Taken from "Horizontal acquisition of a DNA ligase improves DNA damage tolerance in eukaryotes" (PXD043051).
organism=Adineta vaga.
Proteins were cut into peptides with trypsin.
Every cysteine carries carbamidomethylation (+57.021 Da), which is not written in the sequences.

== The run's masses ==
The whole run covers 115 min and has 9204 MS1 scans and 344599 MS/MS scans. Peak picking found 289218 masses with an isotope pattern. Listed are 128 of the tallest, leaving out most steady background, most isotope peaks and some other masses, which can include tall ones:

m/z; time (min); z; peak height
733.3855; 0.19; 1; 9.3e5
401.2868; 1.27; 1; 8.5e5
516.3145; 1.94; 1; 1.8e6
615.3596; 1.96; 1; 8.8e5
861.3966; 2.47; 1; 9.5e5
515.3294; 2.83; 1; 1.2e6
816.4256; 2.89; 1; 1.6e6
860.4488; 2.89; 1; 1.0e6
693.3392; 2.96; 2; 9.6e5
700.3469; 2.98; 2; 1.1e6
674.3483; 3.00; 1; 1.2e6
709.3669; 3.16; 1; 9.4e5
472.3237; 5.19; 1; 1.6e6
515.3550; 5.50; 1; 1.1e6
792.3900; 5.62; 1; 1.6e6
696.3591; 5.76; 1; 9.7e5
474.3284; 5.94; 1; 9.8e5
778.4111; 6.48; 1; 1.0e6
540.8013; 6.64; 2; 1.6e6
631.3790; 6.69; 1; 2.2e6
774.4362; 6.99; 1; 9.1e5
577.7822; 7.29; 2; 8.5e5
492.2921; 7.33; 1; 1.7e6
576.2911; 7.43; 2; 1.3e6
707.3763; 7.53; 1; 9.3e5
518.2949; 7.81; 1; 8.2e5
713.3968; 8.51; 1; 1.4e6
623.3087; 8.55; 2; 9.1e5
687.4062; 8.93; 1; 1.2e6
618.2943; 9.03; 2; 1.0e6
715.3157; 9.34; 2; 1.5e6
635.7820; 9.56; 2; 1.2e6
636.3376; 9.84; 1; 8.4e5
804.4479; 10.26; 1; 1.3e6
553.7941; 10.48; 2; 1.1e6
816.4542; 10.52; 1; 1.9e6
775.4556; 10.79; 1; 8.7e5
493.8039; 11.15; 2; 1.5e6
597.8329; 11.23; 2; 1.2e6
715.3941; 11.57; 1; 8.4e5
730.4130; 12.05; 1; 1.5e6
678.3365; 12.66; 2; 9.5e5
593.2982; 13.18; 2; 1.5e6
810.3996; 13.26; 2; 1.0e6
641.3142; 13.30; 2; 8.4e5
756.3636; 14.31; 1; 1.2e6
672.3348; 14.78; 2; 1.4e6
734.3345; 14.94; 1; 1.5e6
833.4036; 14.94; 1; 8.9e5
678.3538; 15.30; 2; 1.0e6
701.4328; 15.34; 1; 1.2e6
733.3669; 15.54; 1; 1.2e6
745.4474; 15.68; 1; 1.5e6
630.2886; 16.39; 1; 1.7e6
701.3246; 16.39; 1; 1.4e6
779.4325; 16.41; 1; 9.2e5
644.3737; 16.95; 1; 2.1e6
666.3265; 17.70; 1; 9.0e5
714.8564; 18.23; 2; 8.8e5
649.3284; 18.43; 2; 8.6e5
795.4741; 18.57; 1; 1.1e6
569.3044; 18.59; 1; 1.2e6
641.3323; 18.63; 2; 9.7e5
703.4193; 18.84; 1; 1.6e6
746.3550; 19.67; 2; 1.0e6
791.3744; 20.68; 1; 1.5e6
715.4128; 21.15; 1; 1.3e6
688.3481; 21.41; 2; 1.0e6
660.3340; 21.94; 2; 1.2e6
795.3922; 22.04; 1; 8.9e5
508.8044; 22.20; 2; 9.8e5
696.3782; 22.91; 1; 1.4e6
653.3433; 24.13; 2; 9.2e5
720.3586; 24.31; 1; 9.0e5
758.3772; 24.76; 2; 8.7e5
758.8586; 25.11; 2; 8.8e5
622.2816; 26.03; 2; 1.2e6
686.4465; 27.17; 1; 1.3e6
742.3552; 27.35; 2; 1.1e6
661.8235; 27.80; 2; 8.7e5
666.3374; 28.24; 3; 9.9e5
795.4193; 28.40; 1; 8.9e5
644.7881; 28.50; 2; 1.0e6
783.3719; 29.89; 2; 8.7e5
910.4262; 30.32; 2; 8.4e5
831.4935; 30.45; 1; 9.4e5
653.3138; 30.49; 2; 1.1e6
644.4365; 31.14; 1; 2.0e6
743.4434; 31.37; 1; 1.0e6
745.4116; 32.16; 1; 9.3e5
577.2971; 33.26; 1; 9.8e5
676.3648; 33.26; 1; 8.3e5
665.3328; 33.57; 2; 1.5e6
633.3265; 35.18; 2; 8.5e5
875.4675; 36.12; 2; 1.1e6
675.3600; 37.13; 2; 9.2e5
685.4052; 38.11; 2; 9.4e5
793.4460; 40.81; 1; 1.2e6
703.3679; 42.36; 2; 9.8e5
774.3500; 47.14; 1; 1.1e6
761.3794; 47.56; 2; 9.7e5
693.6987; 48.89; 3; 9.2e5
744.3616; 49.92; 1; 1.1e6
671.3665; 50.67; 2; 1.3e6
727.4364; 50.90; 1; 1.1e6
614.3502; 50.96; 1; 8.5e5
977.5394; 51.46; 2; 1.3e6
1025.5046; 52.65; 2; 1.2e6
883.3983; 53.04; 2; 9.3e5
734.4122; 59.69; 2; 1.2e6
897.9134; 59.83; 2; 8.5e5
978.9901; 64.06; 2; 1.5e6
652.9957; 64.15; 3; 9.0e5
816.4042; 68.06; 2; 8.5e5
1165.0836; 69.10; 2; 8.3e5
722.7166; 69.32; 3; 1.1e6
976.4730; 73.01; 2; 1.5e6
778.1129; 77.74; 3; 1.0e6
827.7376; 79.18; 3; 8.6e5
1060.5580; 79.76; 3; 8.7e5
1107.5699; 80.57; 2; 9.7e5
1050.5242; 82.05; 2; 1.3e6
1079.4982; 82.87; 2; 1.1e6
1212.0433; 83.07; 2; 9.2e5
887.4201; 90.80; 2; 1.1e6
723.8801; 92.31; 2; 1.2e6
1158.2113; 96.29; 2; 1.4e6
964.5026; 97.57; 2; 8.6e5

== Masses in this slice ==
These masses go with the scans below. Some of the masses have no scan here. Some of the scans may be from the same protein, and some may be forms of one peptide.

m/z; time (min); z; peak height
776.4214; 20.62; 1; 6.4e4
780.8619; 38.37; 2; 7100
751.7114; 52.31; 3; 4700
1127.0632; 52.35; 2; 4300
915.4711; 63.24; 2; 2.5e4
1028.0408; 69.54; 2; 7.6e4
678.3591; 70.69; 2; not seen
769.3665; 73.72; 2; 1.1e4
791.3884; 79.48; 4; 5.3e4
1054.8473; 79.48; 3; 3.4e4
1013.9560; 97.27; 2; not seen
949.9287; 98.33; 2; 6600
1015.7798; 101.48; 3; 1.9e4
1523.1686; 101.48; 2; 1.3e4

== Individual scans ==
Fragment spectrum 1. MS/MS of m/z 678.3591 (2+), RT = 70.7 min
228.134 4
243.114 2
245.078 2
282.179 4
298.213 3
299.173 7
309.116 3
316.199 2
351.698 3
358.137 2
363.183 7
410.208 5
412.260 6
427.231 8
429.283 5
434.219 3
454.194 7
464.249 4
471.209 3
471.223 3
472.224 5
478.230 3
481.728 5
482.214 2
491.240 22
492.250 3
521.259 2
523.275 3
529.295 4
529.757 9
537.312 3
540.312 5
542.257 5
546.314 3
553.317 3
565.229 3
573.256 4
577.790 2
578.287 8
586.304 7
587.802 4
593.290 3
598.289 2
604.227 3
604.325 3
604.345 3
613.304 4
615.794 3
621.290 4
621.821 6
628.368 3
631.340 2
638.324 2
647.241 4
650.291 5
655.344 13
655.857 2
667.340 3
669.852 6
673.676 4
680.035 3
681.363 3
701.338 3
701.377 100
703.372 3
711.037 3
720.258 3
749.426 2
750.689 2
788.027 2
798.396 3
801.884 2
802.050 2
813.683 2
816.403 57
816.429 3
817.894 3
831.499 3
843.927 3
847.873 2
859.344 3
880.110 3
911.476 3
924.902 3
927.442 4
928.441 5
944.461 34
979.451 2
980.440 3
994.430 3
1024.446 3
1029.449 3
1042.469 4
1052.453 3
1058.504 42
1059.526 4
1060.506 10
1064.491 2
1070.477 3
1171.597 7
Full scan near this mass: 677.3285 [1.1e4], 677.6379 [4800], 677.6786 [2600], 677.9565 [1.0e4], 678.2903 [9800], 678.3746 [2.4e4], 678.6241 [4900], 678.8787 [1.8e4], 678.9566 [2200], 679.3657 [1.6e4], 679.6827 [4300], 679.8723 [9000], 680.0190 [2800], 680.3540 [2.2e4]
Proposed sequence: IAINQDPLGAMGR
Match confidence: high, 99%
From: Alpha-galactosidase (IZO911_LOCUS12976, A0A814AIN5, Adineta steineri)
Peaks accounted for:
y(7) 701.38
y(8) 816.40
y(10) 1058.50
y(9) 944.46
y(5) 491.24
b(6) 655.34
y(10)²⁺ 529.76
AINQ internal 427.23
AIN internal 299.17
y(3) 363.18
y(11) 1171.60
y(11)²⁺ 586.30
y(12)²⁺ 621.82
b(4) 412.26
prec-NH3²⁺ 669.85
b(5) 540.31
y(9)-NH3 M+1 928.44
y(12)-NH3²⁺ 613.30
y(9)-NH3 927.44
IN internal 228.13
y(6) 604.33
y(4) 434.22
b(3) 298.21
INQD internal 471.22
y(8)-H2O 798.40
y(11)-NH3²⁺ 577.79
NQD internal 358.14
b(6)-NH3 638.32

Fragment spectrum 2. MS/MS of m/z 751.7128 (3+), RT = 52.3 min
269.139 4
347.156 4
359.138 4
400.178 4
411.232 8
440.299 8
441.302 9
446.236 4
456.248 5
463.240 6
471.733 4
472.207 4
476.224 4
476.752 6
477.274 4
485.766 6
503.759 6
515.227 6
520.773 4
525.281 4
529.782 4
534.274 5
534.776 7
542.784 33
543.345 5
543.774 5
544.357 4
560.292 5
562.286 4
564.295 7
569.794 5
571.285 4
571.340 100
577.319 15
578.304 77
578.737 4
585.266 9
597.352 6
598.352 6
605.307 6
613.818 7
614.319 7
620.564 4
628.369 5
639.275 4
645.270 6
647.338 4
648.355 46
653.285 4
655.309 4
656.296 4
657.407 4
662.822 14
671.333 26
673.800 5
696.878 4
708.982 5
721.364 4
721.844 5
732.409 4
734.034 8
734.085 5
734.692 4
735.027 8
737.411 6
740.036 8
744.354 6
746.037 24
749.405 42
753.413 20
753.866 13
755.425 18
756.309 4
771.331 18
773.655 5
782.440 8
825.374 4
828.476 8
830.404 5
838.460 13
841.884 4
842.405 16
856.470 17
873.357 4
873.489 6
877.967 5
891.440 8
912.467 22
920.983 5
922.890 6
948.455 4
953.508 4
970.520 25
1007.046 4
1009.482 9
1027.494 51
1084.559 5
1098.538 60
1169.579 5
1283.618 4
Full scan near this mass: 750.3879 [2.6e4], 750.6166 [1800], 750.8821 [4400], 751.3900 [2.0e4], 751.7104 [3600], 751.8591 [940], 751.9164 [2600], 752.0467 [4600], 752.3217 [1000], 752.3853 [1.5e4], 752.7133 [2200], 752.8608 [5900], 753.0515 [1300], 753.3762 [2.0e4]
Proposed sequence: RLGLMPSTNNAADYTATTDLK
Match confidence: high, 99%
From: mitogen-activated protein kinase kinase (XAT740_LOCUS17705, A0A814N7N7, Adineta ricciae)
Peaks accounted for:
b(5) 571.34
b(11)²⁺ 578.30
y(10) 1098.54
y(9) 1027.49
y(6) 648.36
y(7) 749.41
b(10)²⁺ 542.78
b(13)²⁺ 671.33
b(9) 970.52
prec-NH3³⁺ 746.04
y(8) 912.47
b(7) 755.43
b(8) 856.47
y(5) 577.32
b(13)-NH3²⁺ 662.82
b(8)-H2O 838.46
PSTNNA internal 585.27
y(9)-H2O 1009.48
b(4) 440.30
a(8) 828.48
b(12)²⁺ M+1 614.32
b(12)²⁺ 613.82
b(9)-H2O²⁺ 476.75
b(14)-NH3²⁺ 744.35
b(12)-NH3²⁺ 605.31
b(7)-H2O 737.41
b(9)²⁺ 485.77
y(5)-NH3 560.29
b(11)-NH3²⁺ 569.79
a(5) 543.35
b(10) 1084.56
y(11) 1169.58
b(16)-NH3²⁺ 830.40
b(10)-NH3²⁺ 534.27
y(16)²⁺ 841.88
y(12) 1283.62

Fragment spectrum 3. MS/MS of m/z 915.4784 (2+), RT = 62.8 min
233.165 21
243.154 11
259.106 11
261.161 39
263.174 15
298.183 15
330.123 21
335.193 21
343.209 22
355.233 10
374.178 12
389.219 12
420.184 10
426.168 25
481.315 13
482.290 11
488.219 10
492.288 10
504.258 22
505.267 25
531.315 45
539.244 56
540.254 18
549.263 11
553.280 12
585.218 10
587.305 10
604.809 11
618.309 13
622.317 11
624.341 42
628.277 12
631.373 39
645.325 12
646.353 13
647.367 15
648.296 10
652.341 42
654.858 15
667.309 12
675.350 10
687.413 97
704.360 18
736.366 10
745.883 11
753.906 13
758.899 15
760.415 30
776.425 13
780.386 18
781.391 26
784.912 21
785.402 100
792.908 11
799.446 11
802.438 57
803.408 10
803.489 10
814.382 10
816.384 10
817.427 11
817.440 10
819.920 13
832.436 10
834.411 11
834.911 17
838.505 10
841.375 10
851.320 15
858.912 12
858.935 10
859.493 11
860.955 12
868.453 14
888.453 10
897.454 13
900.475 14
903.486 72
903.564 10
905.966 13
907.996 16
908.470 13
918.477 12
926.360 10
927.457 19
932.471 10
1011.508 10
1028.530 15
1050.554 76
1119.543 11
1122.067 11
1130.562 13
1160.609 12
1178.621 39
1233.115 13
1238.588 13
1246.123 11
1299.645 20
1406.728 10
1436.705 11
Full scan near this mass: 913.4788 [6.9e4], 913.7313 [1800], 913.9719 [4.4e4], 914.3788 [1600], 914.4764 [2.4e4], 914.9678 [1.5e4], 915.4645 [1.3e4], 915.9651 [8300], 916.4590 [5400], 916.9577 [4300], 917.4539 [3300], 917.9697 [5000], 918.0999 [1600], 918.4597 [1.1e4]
Proposed sequence: LFYDLQFTDRPVSTK
Match confidence: high, 99%
From: Ubiquitin carboxyl-terminal hydrolase 7 (EDS130_LOCUS4301, A0A813S334, Adineta ricciae)
Peaks accounted for:
y(13)²⁺ 785.40
y(6) 687.41
y(9) 1050.55
y(8) 903.49
y(7) 802.44
b(4) 539.24
y(5) 531.32
b(5) 652.34
a(5) 624.34
b(2) 261.16
y(10) 1178.62
FYD internal 426.17
y(3) 335.19
a(2) 233.17
b(10) 1299.65
b(7) 927.46
b(6) 780.39
y(11)²⁺ 646.35
LQF internal 389.22
y(10)-H2O 1160.61
b(2)-H2O 243.15
y(14)²⁺ 858.94
y(12) 1406.73

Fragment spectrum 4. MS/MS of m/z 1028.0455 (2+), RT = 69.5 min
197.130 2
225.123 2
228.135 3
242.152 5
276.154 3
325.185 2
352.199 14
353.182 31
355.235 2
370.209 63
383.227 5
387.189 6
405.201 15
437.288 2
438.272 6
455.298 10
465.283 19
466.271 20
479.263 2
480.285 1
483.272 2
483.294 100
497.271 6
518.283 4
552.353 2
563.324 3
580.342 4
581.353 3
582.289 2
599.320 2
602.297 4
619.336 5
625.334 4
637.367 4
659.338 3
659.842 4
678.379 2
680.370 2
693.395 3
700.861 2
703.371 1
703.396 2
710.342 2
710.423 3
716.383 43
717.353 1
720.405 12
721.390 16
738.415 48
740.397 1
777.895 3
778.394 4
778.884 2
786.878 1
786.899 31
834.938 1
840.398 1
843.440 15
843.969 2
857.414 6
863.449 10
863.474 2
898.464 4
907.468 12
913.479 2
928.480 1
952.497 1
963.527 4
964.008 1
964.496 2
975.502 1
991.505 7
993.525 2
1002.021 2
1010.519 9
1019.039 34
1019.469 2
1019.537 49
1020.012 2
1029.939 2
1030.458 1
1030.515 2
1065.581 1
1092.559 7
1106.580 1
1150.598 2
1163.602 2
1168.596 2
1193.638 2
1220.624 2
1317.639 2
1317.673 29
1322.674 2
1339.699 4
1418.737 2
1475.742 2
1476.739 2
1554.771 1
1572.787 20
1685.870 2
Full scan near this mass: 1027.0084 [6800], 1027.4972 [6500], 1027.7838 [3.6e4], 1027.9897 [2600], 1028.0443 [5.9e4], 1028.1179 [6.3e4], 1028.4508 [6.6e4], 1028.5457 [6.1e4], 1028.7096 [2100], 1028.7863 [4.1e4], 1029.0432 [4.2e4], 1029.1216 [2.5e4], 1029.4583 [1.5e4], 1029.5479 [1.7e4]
Proposed sequence: no confident match

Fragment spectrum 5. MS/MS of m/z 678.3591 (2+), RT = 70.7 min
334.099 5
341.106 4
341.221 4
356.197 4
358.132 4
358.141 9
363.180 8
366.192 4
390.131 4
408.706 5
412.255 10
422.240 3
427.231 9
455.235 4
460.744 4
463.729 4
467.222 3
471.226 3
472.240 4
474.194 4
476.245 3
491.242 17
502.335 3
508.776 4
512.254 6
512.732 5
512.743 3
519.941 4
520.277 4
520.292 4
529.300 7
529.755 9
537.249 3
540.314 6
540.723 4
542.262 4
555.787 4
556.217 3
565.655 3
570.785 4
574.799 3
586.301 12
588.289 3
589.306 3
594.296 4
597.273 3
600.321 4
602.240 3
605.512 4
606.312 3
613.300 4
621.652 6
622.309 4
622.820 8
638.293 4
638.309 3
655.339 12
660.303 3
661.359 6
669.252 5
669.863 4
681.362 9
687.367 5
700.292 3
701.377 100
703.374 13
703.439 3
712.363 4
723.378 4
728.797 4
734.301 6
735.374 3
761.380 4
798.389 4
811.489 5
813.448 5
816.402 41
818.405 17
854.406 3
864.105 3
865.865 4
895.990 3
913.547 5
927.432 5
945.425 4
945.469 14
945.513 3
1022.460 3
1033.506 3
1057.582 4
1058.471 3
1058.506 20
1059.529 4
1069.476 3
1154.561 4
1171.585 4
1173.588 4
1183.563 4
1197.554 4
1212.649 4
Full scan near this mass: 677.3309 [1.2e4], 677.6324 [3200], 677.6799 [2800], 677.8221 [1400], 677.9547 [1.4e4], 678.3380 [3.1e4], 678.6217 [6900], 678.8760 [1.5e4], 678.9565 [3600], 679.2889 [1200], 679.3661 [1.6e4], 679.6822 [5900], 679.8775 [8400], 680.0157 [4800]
The same precursor as scan 1 and at about the same time. Recurring here: that scan's y(3), y(5), y(7), y(8), y(10), y(10)²⁺, y(11) and y(11)²⁺.
Proposed sequence: IAINQDPLGAMGR
Match confidence: high, 99%
From: Alpha-galactosidase (IZO911_LOCUS12976, A0A814AIN5, Adineta steineri)
Peaks accounted for:
y(7) 701.38
y(8) 816.40
y(10) 1058.51
y(5) 491.24
y(11)²⁺ 586.30
b(6) 655.34
b(4) 412.26
y(10)²⁺ 529.76
AINQ internal 427.23
y(3) 363.18
b(5) 540.31
y(8)²⁺ 408.71
y(9)-NH3 927.43
y(11) 1171.59
y(8)-H2O 798.39
y(11)-NH3 1154.56
y(12)-NH3²⁺ 613.30
y(9)-H2O²⁺ 463.73
b(6)-NH3 638.31
b(7)-NH3 735.37

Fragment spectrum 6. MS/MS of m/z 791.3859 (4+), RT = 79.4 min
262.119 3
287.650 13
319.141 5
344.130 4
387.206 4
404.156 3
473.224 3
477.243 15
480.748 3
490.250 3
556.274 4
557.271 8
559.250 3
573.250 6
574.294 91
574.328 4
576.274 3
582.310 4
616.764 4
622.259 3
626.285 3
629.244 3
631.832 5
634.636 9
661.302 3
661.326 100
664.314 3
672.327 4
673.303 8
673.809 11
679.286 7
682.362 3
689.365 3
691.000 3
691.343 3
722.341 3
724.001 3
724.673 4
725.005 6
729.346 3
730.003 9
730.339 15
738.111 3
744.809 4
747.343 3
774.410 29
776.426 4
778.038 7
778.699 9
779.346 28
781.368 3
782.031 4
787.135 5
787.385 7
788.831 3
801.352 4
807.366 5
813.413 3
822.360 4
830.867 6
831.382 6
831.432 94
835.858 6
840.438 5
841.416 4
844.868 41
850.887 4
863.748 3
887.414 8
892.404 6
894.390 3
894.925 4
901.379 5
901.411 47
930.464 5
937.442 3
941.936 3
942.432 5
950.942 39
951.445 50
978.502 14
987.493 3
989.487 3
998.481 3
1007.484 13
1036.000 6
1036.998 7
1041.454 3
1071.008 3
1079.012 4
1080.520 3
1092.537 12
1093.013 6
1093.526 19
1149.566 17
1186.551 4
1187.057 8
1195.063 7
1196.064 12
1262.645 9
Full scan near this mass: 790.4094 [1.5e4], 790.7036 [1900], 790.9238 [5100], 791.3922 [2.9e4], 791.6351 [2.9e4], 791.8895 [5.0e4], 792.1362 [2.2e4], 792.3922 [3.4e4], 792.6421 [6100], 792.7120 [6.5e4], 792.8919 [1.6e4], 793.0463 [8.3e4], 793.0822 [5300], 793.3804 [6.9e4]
Proposed sequence: LSPFHGPGHWNDPDMLVIGNYGLSPGQSR[Methyl]
Match confidence: very low, 35%
From: Alpha-galactosidase (IZO911_LOCUS12976, A0A814AIN5, Adineta steineri), if the peptide is right
Peaks accounted for:
b(17)²⁺ M+1 951.45
b(16)²⁺ 901.41
b(15)²⁺ 844.87
b(17)²⁺ 950.94
b(14)²⁺ 779.35
y(11) 1149.57
y(9) 978.50
b(18)²⁺ 1007.48
y(10) 1092.54
b(12)²⁺ M+1 673.81
y(12) 1262.65
b(12)²⁺ 673.30
prec-NH3⁴⁺ M+1 787.39
b(19)²⁺ 1036.00
b(16)-H2O²⁺ 892.40
b(20)²⁺ 1093.01
b(15)-H2O²⁺ 835.86
prec-NH3⁴⁺ 787.14
b(17)-NH3²⁺ 942.43
b(9) 930.46
y(12)²⁺ 631.83
PDM internal 344.13
b(5) 582.31
y(3)-NH3 387.21
b(17)-H2O²⁺ 941.94
y(9)-H2O²⁺ 480.75
b(12)-H2O²⁺ 664.31
b(19)³⁺ 691.00
b(18)-H2O²⁺ 998.48

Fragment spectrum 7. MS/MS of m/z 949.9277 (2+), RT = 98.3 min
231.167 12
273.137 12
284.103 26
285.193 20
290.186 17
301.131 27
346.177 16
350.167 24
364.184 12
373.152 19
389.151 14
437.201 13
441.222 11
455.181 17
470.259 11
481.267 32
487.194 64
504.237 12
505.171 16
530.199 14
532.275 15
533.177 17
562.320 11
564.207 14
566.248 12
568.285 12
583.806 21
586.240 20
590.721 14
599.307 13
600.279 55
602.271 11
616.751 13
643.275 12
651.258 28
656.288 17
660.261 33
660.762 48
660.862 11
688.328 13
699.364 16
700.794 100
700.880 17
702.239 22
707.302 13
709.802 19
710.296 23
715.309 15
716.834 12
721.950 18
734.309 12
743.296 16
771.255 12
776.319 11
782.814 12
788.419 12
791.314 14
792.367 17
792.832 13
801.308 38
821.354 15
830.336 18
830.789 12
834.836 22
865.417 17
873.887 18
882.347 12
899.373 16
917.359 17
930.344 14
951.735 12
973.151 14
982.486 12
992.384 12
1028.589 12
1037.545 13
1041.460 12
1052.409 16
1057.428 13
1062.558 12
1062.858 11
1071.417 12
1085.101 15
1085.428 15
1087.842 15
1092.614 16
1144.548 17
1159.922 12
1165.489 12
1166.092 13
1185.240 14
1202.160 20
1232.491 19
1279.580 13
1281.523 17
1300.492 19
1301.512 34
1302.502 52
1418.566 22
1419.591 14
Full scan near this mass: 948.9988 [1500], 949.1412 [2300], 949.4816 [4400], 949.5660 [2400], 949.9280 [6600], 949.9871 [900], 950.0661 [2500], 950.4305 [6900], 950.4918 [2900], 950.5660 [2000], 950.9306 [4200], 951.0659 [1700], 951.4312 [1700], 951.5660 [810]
Proposed sequence: NWADIDDSWESVYSIV
Match confidence: high, 99%
From: Alpha-galactosidase (IZO911_LOCUS12976, A0A814AIN5, Adineta steineri)
Peaks accounted for:
b(4) 487.19
b(5) 600.28
b(11)-NH3 1302.50
b(11)-H2O 1301.51
y(4) 481.27
b(2) 301.13
b(2)-NH3 284.10
b(12) 1418.57
WAD internal 373.15
b(10) 1232.49
b(7) 830.34
b(8) 917.36
b(9)-H2O 1085.43
b(6) 715.31
SVYS internal 437.20
a(2) 273.14
y(2) 231.17
y(8) 982.49
y(5)-H2O 562.32

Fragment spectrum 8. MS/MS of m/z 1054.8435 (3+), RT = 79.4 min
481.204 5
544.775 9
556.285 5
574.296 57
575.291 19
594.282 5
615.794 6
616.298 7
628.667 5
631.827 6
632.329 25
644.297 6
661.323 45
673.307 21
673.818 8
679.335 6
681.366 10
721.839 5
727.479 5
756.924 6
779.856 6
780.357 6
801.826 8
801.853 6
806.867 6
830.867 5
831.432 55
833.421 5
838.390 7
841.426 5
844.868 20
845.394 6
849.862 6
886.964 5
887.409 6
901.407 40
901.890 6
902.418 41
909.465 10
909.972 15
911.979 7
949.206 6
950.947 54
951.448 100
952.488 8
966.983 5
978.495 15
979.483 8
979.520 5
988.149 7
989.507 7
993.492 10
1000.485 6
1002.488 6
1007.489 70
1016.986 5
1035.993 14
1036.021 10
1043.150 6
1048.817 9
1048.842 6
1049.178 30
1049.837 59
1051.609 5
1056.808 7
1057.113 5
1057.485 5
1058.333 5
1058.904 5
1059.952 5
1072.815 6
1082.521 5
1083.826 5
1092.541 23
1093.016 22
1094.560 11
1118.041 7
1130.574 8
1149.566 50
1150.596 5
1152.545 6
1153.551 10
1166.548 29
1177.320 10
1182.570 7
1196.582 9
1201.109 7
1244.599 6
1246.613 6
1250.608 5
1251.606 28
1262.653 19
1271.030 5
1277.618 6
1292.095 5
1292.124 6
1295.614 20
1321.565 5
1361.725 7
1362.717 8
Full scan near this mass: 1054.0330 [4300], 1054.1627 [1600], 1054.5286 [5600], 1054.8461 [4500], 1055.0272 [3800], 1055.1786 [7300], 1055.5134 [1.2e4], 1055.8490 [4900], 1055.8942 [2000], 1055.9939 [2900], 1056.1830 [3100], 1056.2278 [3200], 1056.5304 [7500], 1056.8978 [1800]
Proposed sequence: LSPFHGPGHWNDPDMLVIGNYGLSPGQSR[Methyl]
Match confidence: very low, 35%
From: Alpha-galactosidase (IZO911_LOCUS12976, A0A814AIN5, Adineta steineri), if the peptide is right
Peaks accounted for:
b(17)²⁺ M+1 951.45
b(18)²⁺ 1007.49
b(17)²⁺ 950.95
y(11) 1149.57
b(16)²⁺ 901.41
prec-NH3³⁺ 1049.18
y(10) 1092.54
b(20)²⁺ 1093.02
b(12)²⁺ 673.31
b(15)²⁺ 844.87
y(12) 1262.65
y(11)²⁺ 575.29
y(9) 978.50
y(17)²⁺ M+1 909.97
b(19)²⁺ 1035.99
y(13)²⁺ 681.37
y(17)²⁺ 909.47
y(13) M+1 1362.72
b(11)²⁺ M+1 616.30
y(13) 1361.73
b(11)²⁺ 615.79
prec-H2O³⁺ 1048.84
y(12)²⁺ 631.83
y(18)²⁺ 966.98
b(13)²⁺ 721.84
b(23)-H2O²⁺ 1250.61

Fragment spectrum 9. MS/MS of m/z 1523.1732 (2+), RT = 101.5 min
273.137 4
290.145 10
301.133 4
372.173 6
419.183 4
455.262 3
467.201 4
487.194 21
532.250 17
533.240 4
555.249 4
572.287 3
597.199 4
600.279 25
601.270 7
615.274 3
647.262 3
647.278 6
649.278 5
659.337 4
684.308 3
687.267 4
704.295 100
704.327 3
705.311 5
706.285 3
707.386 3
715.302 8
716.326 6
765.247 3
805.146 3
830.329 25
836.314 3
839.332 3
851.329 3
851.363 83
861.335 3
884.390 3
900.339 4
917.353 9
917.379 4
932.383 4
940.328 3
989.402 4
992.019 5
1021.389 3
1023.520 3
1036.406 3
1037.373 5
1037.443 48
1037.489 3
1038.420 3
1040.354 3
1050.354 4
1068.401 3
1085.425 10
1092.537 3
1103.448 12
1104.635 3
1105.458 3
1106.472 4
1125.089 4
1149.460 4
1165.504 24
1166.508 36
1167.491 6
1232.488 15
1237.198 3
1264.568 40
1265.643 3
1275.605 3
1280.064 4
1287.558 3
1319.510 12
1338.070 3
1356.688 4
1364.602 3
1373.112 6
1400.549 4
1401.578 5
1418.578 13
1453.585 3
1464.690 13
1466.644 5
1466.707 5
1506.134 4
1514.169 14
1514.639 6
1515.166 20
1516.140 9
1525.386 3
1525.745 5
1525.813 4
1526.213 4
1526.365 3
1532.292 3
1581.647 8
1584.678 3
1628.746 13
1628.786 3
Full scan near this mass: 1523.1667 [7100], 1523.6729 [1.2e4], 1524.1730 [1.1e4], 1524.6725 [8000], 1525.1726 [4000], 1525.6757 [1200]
Against scan 7, this peptide measures about 1146.49 Da heavier. Recurring here: that scan's b(2), b(4), b(5), b(6), b(7), b(8), b(10) and b(12).
Proposed sequence: NWADIDDSWESVYSIVQWFGDNQDR
Match confidence: high, 99%
From: Alpha-galactosidase (IZO911_LOCUS12976, A0A814AIN5, Adineta steineri)
Peaks accounted for:
y(6) 704.30
y(7) 851.36
y(8) 1037.44
y(10) 1264.57
b(7) 830.33
b(5) 600.28
y(9) 1165.50
b(4) 487.19
y(4) 532.25
b(10) 1232.49
prec-H2O²⁺ 1514.17
b(12) 1418.58
y(12) 1464.69
b(9) 1103.45
b(11) 1319.51
b(9)-H2O 1085.43
y(2) 290.15
b(8) 917.35
b(6) 715.30
b(13) 1581.65
y(23)²⁺ 1373.11
b(3) 372.17
y(5) 647.28
prec-NH3²⁺ 1514.64
b(12)-NH3 1401.58
b(2) 301.13
b(8)-NH3 900.34
y(6)-NH3 687.27
a(2) 273.14
y(21)²⁺ 1280.06
b(12)-H2O 1400.55
y(23)-NH3²⁺ 1364.60

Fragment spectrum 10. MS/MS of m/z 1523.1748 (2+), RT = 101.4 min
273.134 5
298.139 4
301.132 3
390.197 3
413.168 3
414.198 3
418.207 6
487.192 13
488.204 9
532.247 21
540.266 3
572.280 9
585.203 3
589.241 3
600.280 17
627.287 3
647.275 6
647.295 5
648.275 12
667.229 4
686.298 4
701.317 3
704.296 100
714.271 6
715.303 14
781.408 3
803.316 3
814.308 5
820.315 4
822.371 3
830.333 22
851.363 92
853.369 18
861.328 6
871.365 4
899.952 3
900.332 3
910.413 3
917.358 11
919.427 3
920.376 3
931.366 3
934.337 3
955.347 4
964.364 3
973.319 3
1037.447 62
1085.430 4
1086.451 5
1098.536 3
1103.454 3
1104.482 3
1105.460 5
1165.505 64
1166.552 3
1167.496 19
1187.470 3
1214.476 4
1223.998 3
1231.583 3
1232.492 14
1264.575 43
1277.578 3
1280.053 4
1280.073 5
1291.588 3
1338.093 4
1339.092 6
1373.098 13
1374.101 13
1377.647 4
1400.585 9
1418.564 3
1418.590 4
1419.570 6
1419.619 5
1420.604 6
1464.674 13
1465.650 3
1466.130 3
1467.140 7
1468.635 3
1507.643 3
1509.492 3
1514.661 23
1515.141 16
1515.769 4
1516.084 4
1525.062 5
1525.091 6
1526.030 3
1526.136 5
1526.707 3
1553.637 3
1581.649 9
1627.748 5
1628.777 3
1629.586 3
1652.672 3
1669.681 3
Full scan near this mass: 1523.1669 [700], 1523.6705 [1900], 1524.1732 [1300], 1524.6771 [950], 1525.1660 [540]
The same precursor as scan 9 and at about the same time. Shared peaks include scan 9's y(6), y(7), y(8), y(9), y(10), y(12), y(21)²⁺ and y(23)²⁺.
Proposed sequence: NWADIDDSWESVYSIVQWFGDNQDR
Match confidence: high, 99%
From: Alpha-galactosidase (IZO911_LOCUS12976, A0A814AIN5, Adineta steineri)
Peaks accounted for:
y(6) 704.30
y(7) 851.36
y(9) 1165.51
y(8) 1037.45
y(10) 1264.58
prec-NH3²⁺ 1514.66
b(7) 830.33
y(4) 532.25
b(5) 600.28
b(6) 715.30
b(10) 1232.49
y(12) 1464.67
b(4) 487.19
y(23)²⁺ 1373.10
b(8) 917.36
b(12)-H2O 1400.59
a(5) 572.28
b(13) 1581.65
y(3) 418.21
y(5) 647.28
y(21)²⁺ 1280.07
y(13) 1627.75
a(2) 273.13
y(6)-H2O 686.30
b(10)-H2O 1214.48
b(9)-H2O 1085.43
y(11) 1377.65
b(12) 1418.59
b(2) 301.13
y(24)²⁺ 1466.13
b(9) 1103.45
b(8)-NH3 900.33

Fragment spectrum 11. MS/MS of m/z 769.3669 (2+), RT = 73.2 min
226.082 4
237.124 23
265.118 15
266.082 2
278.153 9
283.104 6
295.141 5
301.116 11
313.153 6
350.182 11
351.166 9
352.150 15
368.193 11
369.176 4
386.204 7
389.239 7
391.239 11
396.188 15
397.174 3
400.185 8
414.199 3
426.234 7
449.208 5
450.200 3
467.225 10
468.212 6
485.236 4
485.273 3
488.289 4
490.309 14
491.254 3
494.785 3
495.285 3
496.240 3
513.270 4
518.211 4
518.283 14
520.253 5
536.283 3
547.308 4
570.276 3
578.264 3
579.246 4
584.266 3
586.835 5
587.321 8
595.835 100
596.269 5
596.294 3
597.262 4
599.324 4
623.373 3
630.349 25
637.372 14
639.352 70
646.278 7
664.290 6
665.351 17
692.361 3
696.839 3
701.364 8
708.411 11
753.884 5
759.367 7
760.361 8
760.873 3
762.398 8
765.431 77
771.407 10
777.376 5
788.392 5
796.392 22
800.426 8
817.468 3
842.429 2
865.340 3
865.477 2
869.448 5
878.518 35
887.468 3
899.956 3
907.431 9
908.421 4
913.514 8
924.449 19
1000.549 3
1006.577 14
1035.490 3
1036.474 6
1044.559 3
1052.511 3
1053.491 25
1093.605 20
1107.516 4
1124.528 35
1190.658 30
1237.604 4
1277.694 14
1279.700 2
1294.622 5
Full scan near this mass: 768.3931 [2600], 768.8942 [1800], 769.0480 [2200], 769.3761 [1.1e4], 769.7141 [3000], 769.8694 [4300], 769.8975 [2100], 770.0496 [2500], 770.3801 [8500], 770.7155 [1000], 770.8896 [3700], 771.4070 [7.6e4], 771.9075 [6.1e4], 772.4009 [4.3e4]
Proposed sequence: ENGLAEQMFEELK
Match confidence: high, 99%
From: Small ribosomal subunit protein mS39 (EDS130_LOCUS12561, A0A814DLK0, Adineta ricciae)
Peaks accounted for:
y(9) 1124.53
y(8) 1053.49
y(6) 796.39
y(7) 924.45
y(5) 665.35
b(4)-H2O 396.19
y(4) 518.28
b(3) 301.12
b(5)-H2O 467.23
y(7)-NH3 907.43
prec-H2O²⁺ 760.36
y(3) 389.24
a(4) 386.20
y(8)-NH3 1036.47
b(5)-NH3 468.21
b(3)-H2O 283.10
b(6)-H2O 596.27
b(5) 485.24
y(10) 1237.60
b(2)-H2O 226.08
b(4)-NH3 397.17
y(8)-H2O 1035.49
b(4) 414.20

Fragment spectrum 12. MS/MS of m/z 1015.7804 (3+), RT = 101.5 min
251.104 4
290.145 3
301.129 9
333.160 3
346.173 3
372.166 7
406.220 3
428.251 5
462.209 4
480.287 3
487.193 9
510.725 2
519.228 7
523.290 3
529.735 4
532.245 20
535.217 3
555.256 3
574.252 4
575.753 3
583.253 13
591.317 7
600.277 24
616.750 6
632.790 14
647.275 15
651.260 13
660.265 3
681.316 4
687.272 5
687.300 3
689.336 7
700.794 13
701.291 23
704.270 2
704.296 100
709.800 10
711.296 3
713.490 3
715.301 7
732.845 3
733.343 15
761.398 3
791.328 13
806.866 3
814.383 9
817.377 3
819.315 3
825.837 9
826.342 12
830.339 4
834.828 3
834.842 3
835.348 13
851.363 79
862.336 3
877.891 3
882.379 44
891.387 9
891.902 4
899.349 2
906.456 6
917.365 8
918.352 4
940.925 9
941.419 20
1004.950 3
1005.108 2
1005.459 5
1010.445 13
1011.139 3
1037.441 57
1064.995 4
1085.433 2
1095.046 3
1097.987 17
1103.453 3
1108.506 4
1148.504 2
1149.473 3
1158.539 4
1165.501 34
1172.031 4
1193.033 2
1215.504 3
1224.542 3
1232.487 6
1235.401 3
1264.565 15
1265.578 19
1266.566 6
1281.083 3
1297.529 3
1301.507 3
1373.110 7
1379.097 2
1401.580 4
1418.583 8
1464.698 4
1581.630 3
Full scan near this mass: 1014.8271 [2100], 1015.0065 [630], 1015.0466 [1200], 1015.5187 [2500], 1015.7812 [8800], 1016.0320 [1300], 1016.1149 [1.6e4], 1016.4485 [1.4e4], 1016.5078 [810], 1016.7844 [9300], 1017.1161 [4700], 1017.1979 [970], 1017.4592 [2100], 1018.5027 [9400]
Same neutral mass as scan 9, at another charge and at about the same time. Shared peaks include that scan's y(5), y(6), y(7), y(8), y(9), y(10), y(12) and y(23)²⁺.
Proposed sequence: NWADIDDSWESVYSIVQWFGDNQDR
Match confidence: high, 99%
From: Alpha-galactosidase (IZO911_LOCUS12976, A0A814AIN5, Adineta steineri)
Peaks accounted for:
y(6) 704.30
y(7) 851.36
y(8) 1037.44
y(9) 1165.50
b(5) 600.28
y(4) 532.25
y(10) M+1 1265.58
y(5) 647.28
y(10) 1264.57
y(10)²⁺ 632.79
y(9)²⁺ 583.25
b(2) 301.13
b(4) 487.19
y(13)²⁺ 814.38
b(8) 917.37
b(12) 1418.58
y(8)²⁺ 519.23
y(11)²⁺ 689.34
b(3) 372.17
y(23)²⁺ 1373.11
b(6) 715.30
b(10) 1232.49
SIVQ internal 428.25
y(6)-NH3 687.27
YS internal 251.10
y(12) 1464.70
b(7) 830.34
y(17)²⁺ 1065.00
y(18)²⁺ 1108.51
y(9)-H2O²⁺ 574.25
b(12)-NH3 1401.58
b(9) 1103.45
b(11)-H2O 1301.51
y(12)²⁺ 732.85
b(13) 1581.63
y(2) 290.15
b(9)-H2O 1085.43
b(8)-H2O 899.35

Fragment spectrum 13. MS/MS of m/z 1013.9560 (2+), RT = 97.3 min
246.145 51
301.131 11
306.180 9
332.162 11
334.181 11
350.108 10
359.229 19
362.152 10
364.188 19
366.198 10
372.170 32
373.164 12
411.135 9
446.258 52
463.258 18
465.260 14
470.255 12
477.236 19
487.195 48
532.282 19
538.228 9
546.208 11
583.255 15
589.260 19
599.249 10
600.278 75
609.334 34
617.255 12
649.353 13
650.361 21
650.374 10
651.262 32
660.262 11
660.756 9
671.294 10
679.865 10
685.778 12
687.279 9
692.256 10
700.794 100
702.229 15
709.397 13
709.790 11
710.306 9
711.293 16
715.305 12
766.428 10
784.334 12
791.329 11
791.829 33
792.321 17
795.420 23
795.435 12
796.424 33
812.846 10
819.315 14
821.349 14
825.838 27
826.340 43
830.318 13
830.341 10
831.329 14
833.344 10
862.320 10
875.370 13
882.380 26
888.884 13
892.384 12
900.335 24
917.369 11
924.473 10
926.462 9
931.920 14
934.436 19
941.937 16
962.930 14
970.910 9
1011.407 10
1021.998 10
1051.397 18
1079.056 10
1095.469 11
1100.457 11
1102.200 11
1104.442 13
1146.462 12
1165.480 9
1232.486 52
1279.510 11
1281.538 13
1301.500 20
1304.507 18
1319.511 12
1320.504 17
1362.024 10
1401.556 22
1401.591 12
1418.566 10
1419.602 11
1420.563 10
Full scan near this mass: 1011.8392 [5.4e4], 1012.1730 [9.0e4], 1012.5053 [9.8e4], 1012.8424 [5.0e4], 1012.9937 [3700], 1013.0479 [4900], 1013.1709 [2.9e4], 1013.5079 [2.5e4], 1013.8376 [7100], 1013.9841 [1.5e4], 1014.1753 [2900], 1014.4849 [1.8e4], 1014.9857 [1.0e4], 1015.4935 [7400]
Relative to scan 7, the neutral mass is about 128.06 Da heavier. Recurring here: that scan's b(2), b(4), b(5), b(6), b(7), b(8), b(10) and b(12). Moved by the same mass: that scan's y(2) to 359.23 (y(3) here), y(4) to 609.33 (y(5) here).
Proposed sequence: NWADIDDSWESVYSIVQ
Match confidence: high, 99%
From: Alpha-galactosidase (IZO911_LOCUS12976, A0A814AIN5, Adineta steineri)
Peaks accounted for:
b(5) 600.28
y(4) 446.26
b(10) 1232.49
y(2) 246.15
b(4) 487.20
y(5) 609.33
b(3) 372.17
b(8)-NH3 900.34
y(7) 795.42
b(12)-NH3 1401.56
b(11)-H2O 1301.50
y(3) 359.23
YSI internal 364.19
VYSI internal 463.26
b(11) M+1 1320.50
b(5)-NH3 583.26
b(11) 1319.51
b(6) 715.31
b(8) 917.37
b(2) 301.13
y(8) 924.47
b(7) 830.34
b(12) 1418.57

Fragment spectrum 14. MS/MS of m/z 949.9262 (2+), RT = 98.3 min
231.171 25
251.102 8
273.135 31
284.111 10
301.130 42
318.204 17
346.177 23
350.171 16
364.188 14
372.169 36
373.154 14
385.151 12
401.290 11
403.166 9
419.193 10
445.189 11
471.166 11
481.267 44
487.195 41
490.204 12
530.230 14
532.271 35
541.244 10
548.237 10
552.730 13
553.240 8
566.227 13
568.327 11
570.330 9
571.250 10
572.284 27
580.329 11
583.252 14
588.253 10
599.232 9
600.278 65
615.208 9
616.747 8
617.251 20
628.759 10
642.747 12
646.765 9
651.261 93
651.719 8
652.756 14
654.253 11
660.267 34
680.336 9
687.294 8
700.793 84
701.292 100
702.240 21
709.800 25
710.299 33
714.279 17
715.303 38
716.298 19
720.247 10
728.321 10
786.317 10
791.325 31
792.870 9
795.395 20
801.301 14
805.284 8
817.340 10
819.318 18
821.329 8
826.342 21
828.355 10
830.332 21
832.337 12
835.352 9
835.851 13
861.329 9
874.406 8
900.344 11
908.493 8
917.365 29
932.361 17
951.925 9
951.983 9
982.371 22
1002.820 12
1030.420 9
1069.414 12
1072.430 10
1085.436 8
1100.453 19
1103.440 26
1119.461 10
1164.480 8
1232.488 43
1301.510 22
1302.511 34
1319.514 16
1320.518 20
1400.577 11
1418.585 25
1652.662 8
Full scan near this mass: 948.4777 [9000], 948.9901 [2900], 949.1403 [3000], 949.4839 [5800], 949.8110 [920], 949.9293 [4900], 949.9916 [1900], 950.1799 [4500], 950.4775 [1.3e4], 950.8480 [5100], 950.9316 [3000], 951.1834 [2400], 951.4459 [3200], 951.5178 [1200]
Same precursor as scan 7 and at about the same time. Shared peaks include scan 7's b(5), b(6), b(7), b(8), b(10), b(12), y(2) and y(4).
Proposed sequence: NWADIDDSWESVYSIV
Match confidence: high, 99%
From: Alpha-galactosidase (IZO911_LOCUS12976, A0A814AIN5, Adineta steineri)
Peaks accounted for:
b(5) 600.28
y(4) 481.27
b(10) 1232.49
b(2) 301.13
b(4) 487.20
b(6) 715.30
b(3) 372.17
b(11)-H2O M+1 1302.51
a(2) 273.14
b(8) 917.37
a(5) 572.28
b(9) 1103.44
y(2) 231.17
b(12) 1418.59
YSI-H2O internal 346.18
b(11)-H2O 1301.51
b(7) 830.33
b(11) M+1 1320.52
y(3) 318.20
SVY internal 350.17
b(11) 1319.51
YSI internal 364.19
WAD internal 373.15
b(5)-NH3 583.25
b(12)-H2O 1400.58
b(8)-NH3 900.34
y(5) 580.33
b(9)-H2O 1085.44

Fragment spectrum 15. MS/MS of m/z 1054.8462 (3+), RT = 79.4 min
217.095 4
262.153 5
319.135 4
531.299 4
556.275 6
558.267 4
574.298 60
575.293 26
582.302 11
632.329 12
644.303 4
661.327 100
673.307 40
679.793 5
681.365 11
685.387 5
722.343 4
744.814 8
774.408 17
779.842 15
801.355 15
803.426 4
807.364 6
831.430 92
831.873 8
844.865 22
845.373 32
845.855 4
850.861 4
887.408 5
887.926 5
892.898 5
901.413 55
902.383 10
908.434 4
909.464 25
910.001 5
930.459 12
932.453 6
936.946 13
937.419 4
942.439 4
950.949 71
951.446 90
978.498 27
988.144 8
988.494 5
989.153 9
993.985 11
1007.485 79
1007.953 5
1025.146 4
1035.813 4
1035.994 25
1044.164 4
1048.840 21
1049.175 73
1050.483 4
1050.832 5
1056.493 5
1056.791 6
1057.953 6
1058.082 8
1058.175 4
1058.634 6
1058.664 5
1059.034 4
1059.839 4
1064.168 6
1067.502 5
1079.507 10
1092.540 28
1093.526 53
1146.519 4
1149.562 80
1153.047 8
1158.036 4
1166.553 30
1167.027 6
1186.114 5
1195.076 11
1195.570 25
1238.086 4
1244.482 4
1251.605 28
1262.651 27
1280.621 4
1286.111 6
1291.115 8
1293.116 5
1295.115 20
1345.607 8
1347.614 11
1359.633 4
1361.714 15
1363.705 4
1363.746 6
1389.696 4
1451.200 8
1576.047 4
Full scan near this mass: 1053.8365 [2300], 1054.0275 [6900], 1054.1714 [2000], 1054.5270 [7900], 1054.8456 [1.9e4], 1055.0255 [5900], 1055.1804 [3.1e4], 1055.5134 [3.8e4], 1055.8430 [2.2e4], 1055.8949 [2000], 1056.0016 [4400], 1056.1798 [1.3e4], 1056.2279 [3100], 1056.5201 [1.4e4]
Proposed sequence: unidentified

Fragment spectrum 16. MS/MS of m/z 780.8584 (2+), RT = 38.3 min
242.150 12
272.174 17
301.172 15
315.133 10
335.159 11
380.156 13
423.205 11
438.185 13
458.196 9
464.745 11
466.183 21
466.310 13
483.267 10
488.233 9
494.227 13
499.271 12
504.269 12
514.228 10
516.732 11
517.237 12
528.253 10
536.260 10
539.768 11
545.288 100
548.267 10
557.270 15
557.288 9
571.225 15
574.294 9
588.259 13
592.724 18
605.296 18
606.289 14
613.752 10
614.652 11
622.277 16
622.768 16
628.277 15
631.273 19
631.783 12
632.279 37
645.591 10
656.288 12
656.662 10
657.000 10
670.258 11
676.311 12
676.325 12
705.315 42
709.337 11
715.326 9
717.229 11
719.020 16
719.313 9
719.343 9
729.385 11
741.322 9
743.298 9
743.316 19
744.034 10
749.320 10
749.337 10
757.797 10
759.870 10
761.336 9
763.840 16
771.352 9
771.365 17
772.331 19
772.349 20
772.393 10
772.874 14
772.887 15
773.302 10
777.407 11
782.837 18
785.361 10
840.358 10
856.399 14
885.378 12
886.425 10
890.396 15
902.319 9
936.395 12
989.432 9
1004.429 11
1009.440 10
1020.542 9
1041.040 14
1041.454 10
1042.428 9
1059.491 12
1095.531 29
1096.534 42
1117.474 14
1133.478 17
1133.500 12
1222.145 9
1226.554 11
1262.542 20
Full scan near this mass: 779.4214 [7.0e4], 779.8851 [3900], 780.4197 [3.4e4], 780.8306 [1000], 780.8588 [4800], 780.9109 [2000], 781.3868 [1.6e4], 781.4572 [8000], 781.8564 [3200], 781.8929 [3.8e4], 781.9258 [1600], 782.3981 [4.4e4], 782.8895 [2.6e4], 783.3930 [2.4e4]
Proposed sequence: WLQENNACPICR
Match confidence: fairly high, 95%
From: RING-type domain-containing protein (OKA104_LOCUS4053, A0A818K265, Adineta steineri)
Peaks accounted for:
y(4) 545.29
y(5) 705.32
prec-NH3²⁺ 772.35
y(10)²⁺ 631.27
a(2) 272.17
y(9) 1133.48
y(10)-H2O²⁺ 622.28
y(10)-NH3²⁺ 622.77
b(4) 557.27
y(7) 890.40
b(7) 856.40
y(8) 1004.43
b(10) 1226.55
b(6) 785.36
y(4)-NH3 528.25

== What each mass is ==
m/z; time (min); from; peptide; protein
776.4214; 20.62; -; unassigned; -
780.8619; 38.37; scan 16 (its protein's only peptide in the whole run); WLQENNACPICR; RING-type domain-containing protein (A0A818K265) (rests on one peptide)
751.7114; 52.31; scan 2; RLGLMPSTNNAADYTATTDLK; mitogen-activated protein kinase kinase (A0A814N7N7)
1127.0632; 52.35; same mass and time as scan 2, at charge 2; RLGLMPSTNNAADYTATTDLK; mitogen-activated protein kinase kinase (A0A814N7N7)
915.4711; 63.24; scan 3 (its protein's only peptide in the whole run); LFYDLQFTDRPVSTK; Ubiquitin carboxyl-terminal hydrolase 7 (A0A813S334) (rests on one peptide)
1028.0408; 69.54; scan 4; unassigned; -
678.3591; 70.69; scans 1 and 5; IAINQDPLGAMGR; Alpha-galactosidase (A0A814AIN5)
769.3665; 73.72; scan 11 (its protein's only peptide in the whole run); ENGLAEQMFEELK; Small ribosomal subunit protein mS39 (A0A814DLK0) (rests on one peptide)
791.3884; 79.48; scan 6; LSPFHGPGHWNDPDMLVIGNYGLSPGQSR[Methyl] (only a guess); Alpha-galactosidase (A0A814AIN5), if the peptide is right
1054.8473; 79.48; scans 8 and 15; LSPFHGPGHWNDPDMLVIGNYGLSPGQSR[Methyl] (only a guess); Alpha-galactosidase (A0A814AIN5), if the peptide is right
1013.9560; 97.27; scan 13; NWADIDDSWESVYSIVQ; Alpha-galactosidase (A0A814AIN5)
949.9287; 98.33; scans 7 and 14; NWADIDDSWESVYSIV; Alpha-galactosidase (A0A814AIN5)
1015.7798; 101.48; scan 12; NWADIDDSWESVYSIVQWFGDNQDR; Alpha-galactosidase (A0A814AIN5)
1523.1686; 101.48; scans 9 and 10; NWADIDDSWESVYSIVQWFGDNQDR; Alpha-galactosidase (A0A814AIN5)

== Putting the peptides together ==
- Scans 1, 5, 7, 9, 10, 12, 13 and 14: 4 peptides of Alpha-galactosidase (IZO911_LOCUS12976, A0A814AIN5, Adineta steineri). These scans cover residues 312-324 and 554-578 of its 658 residues. Scans 6 and 8 may belong here too.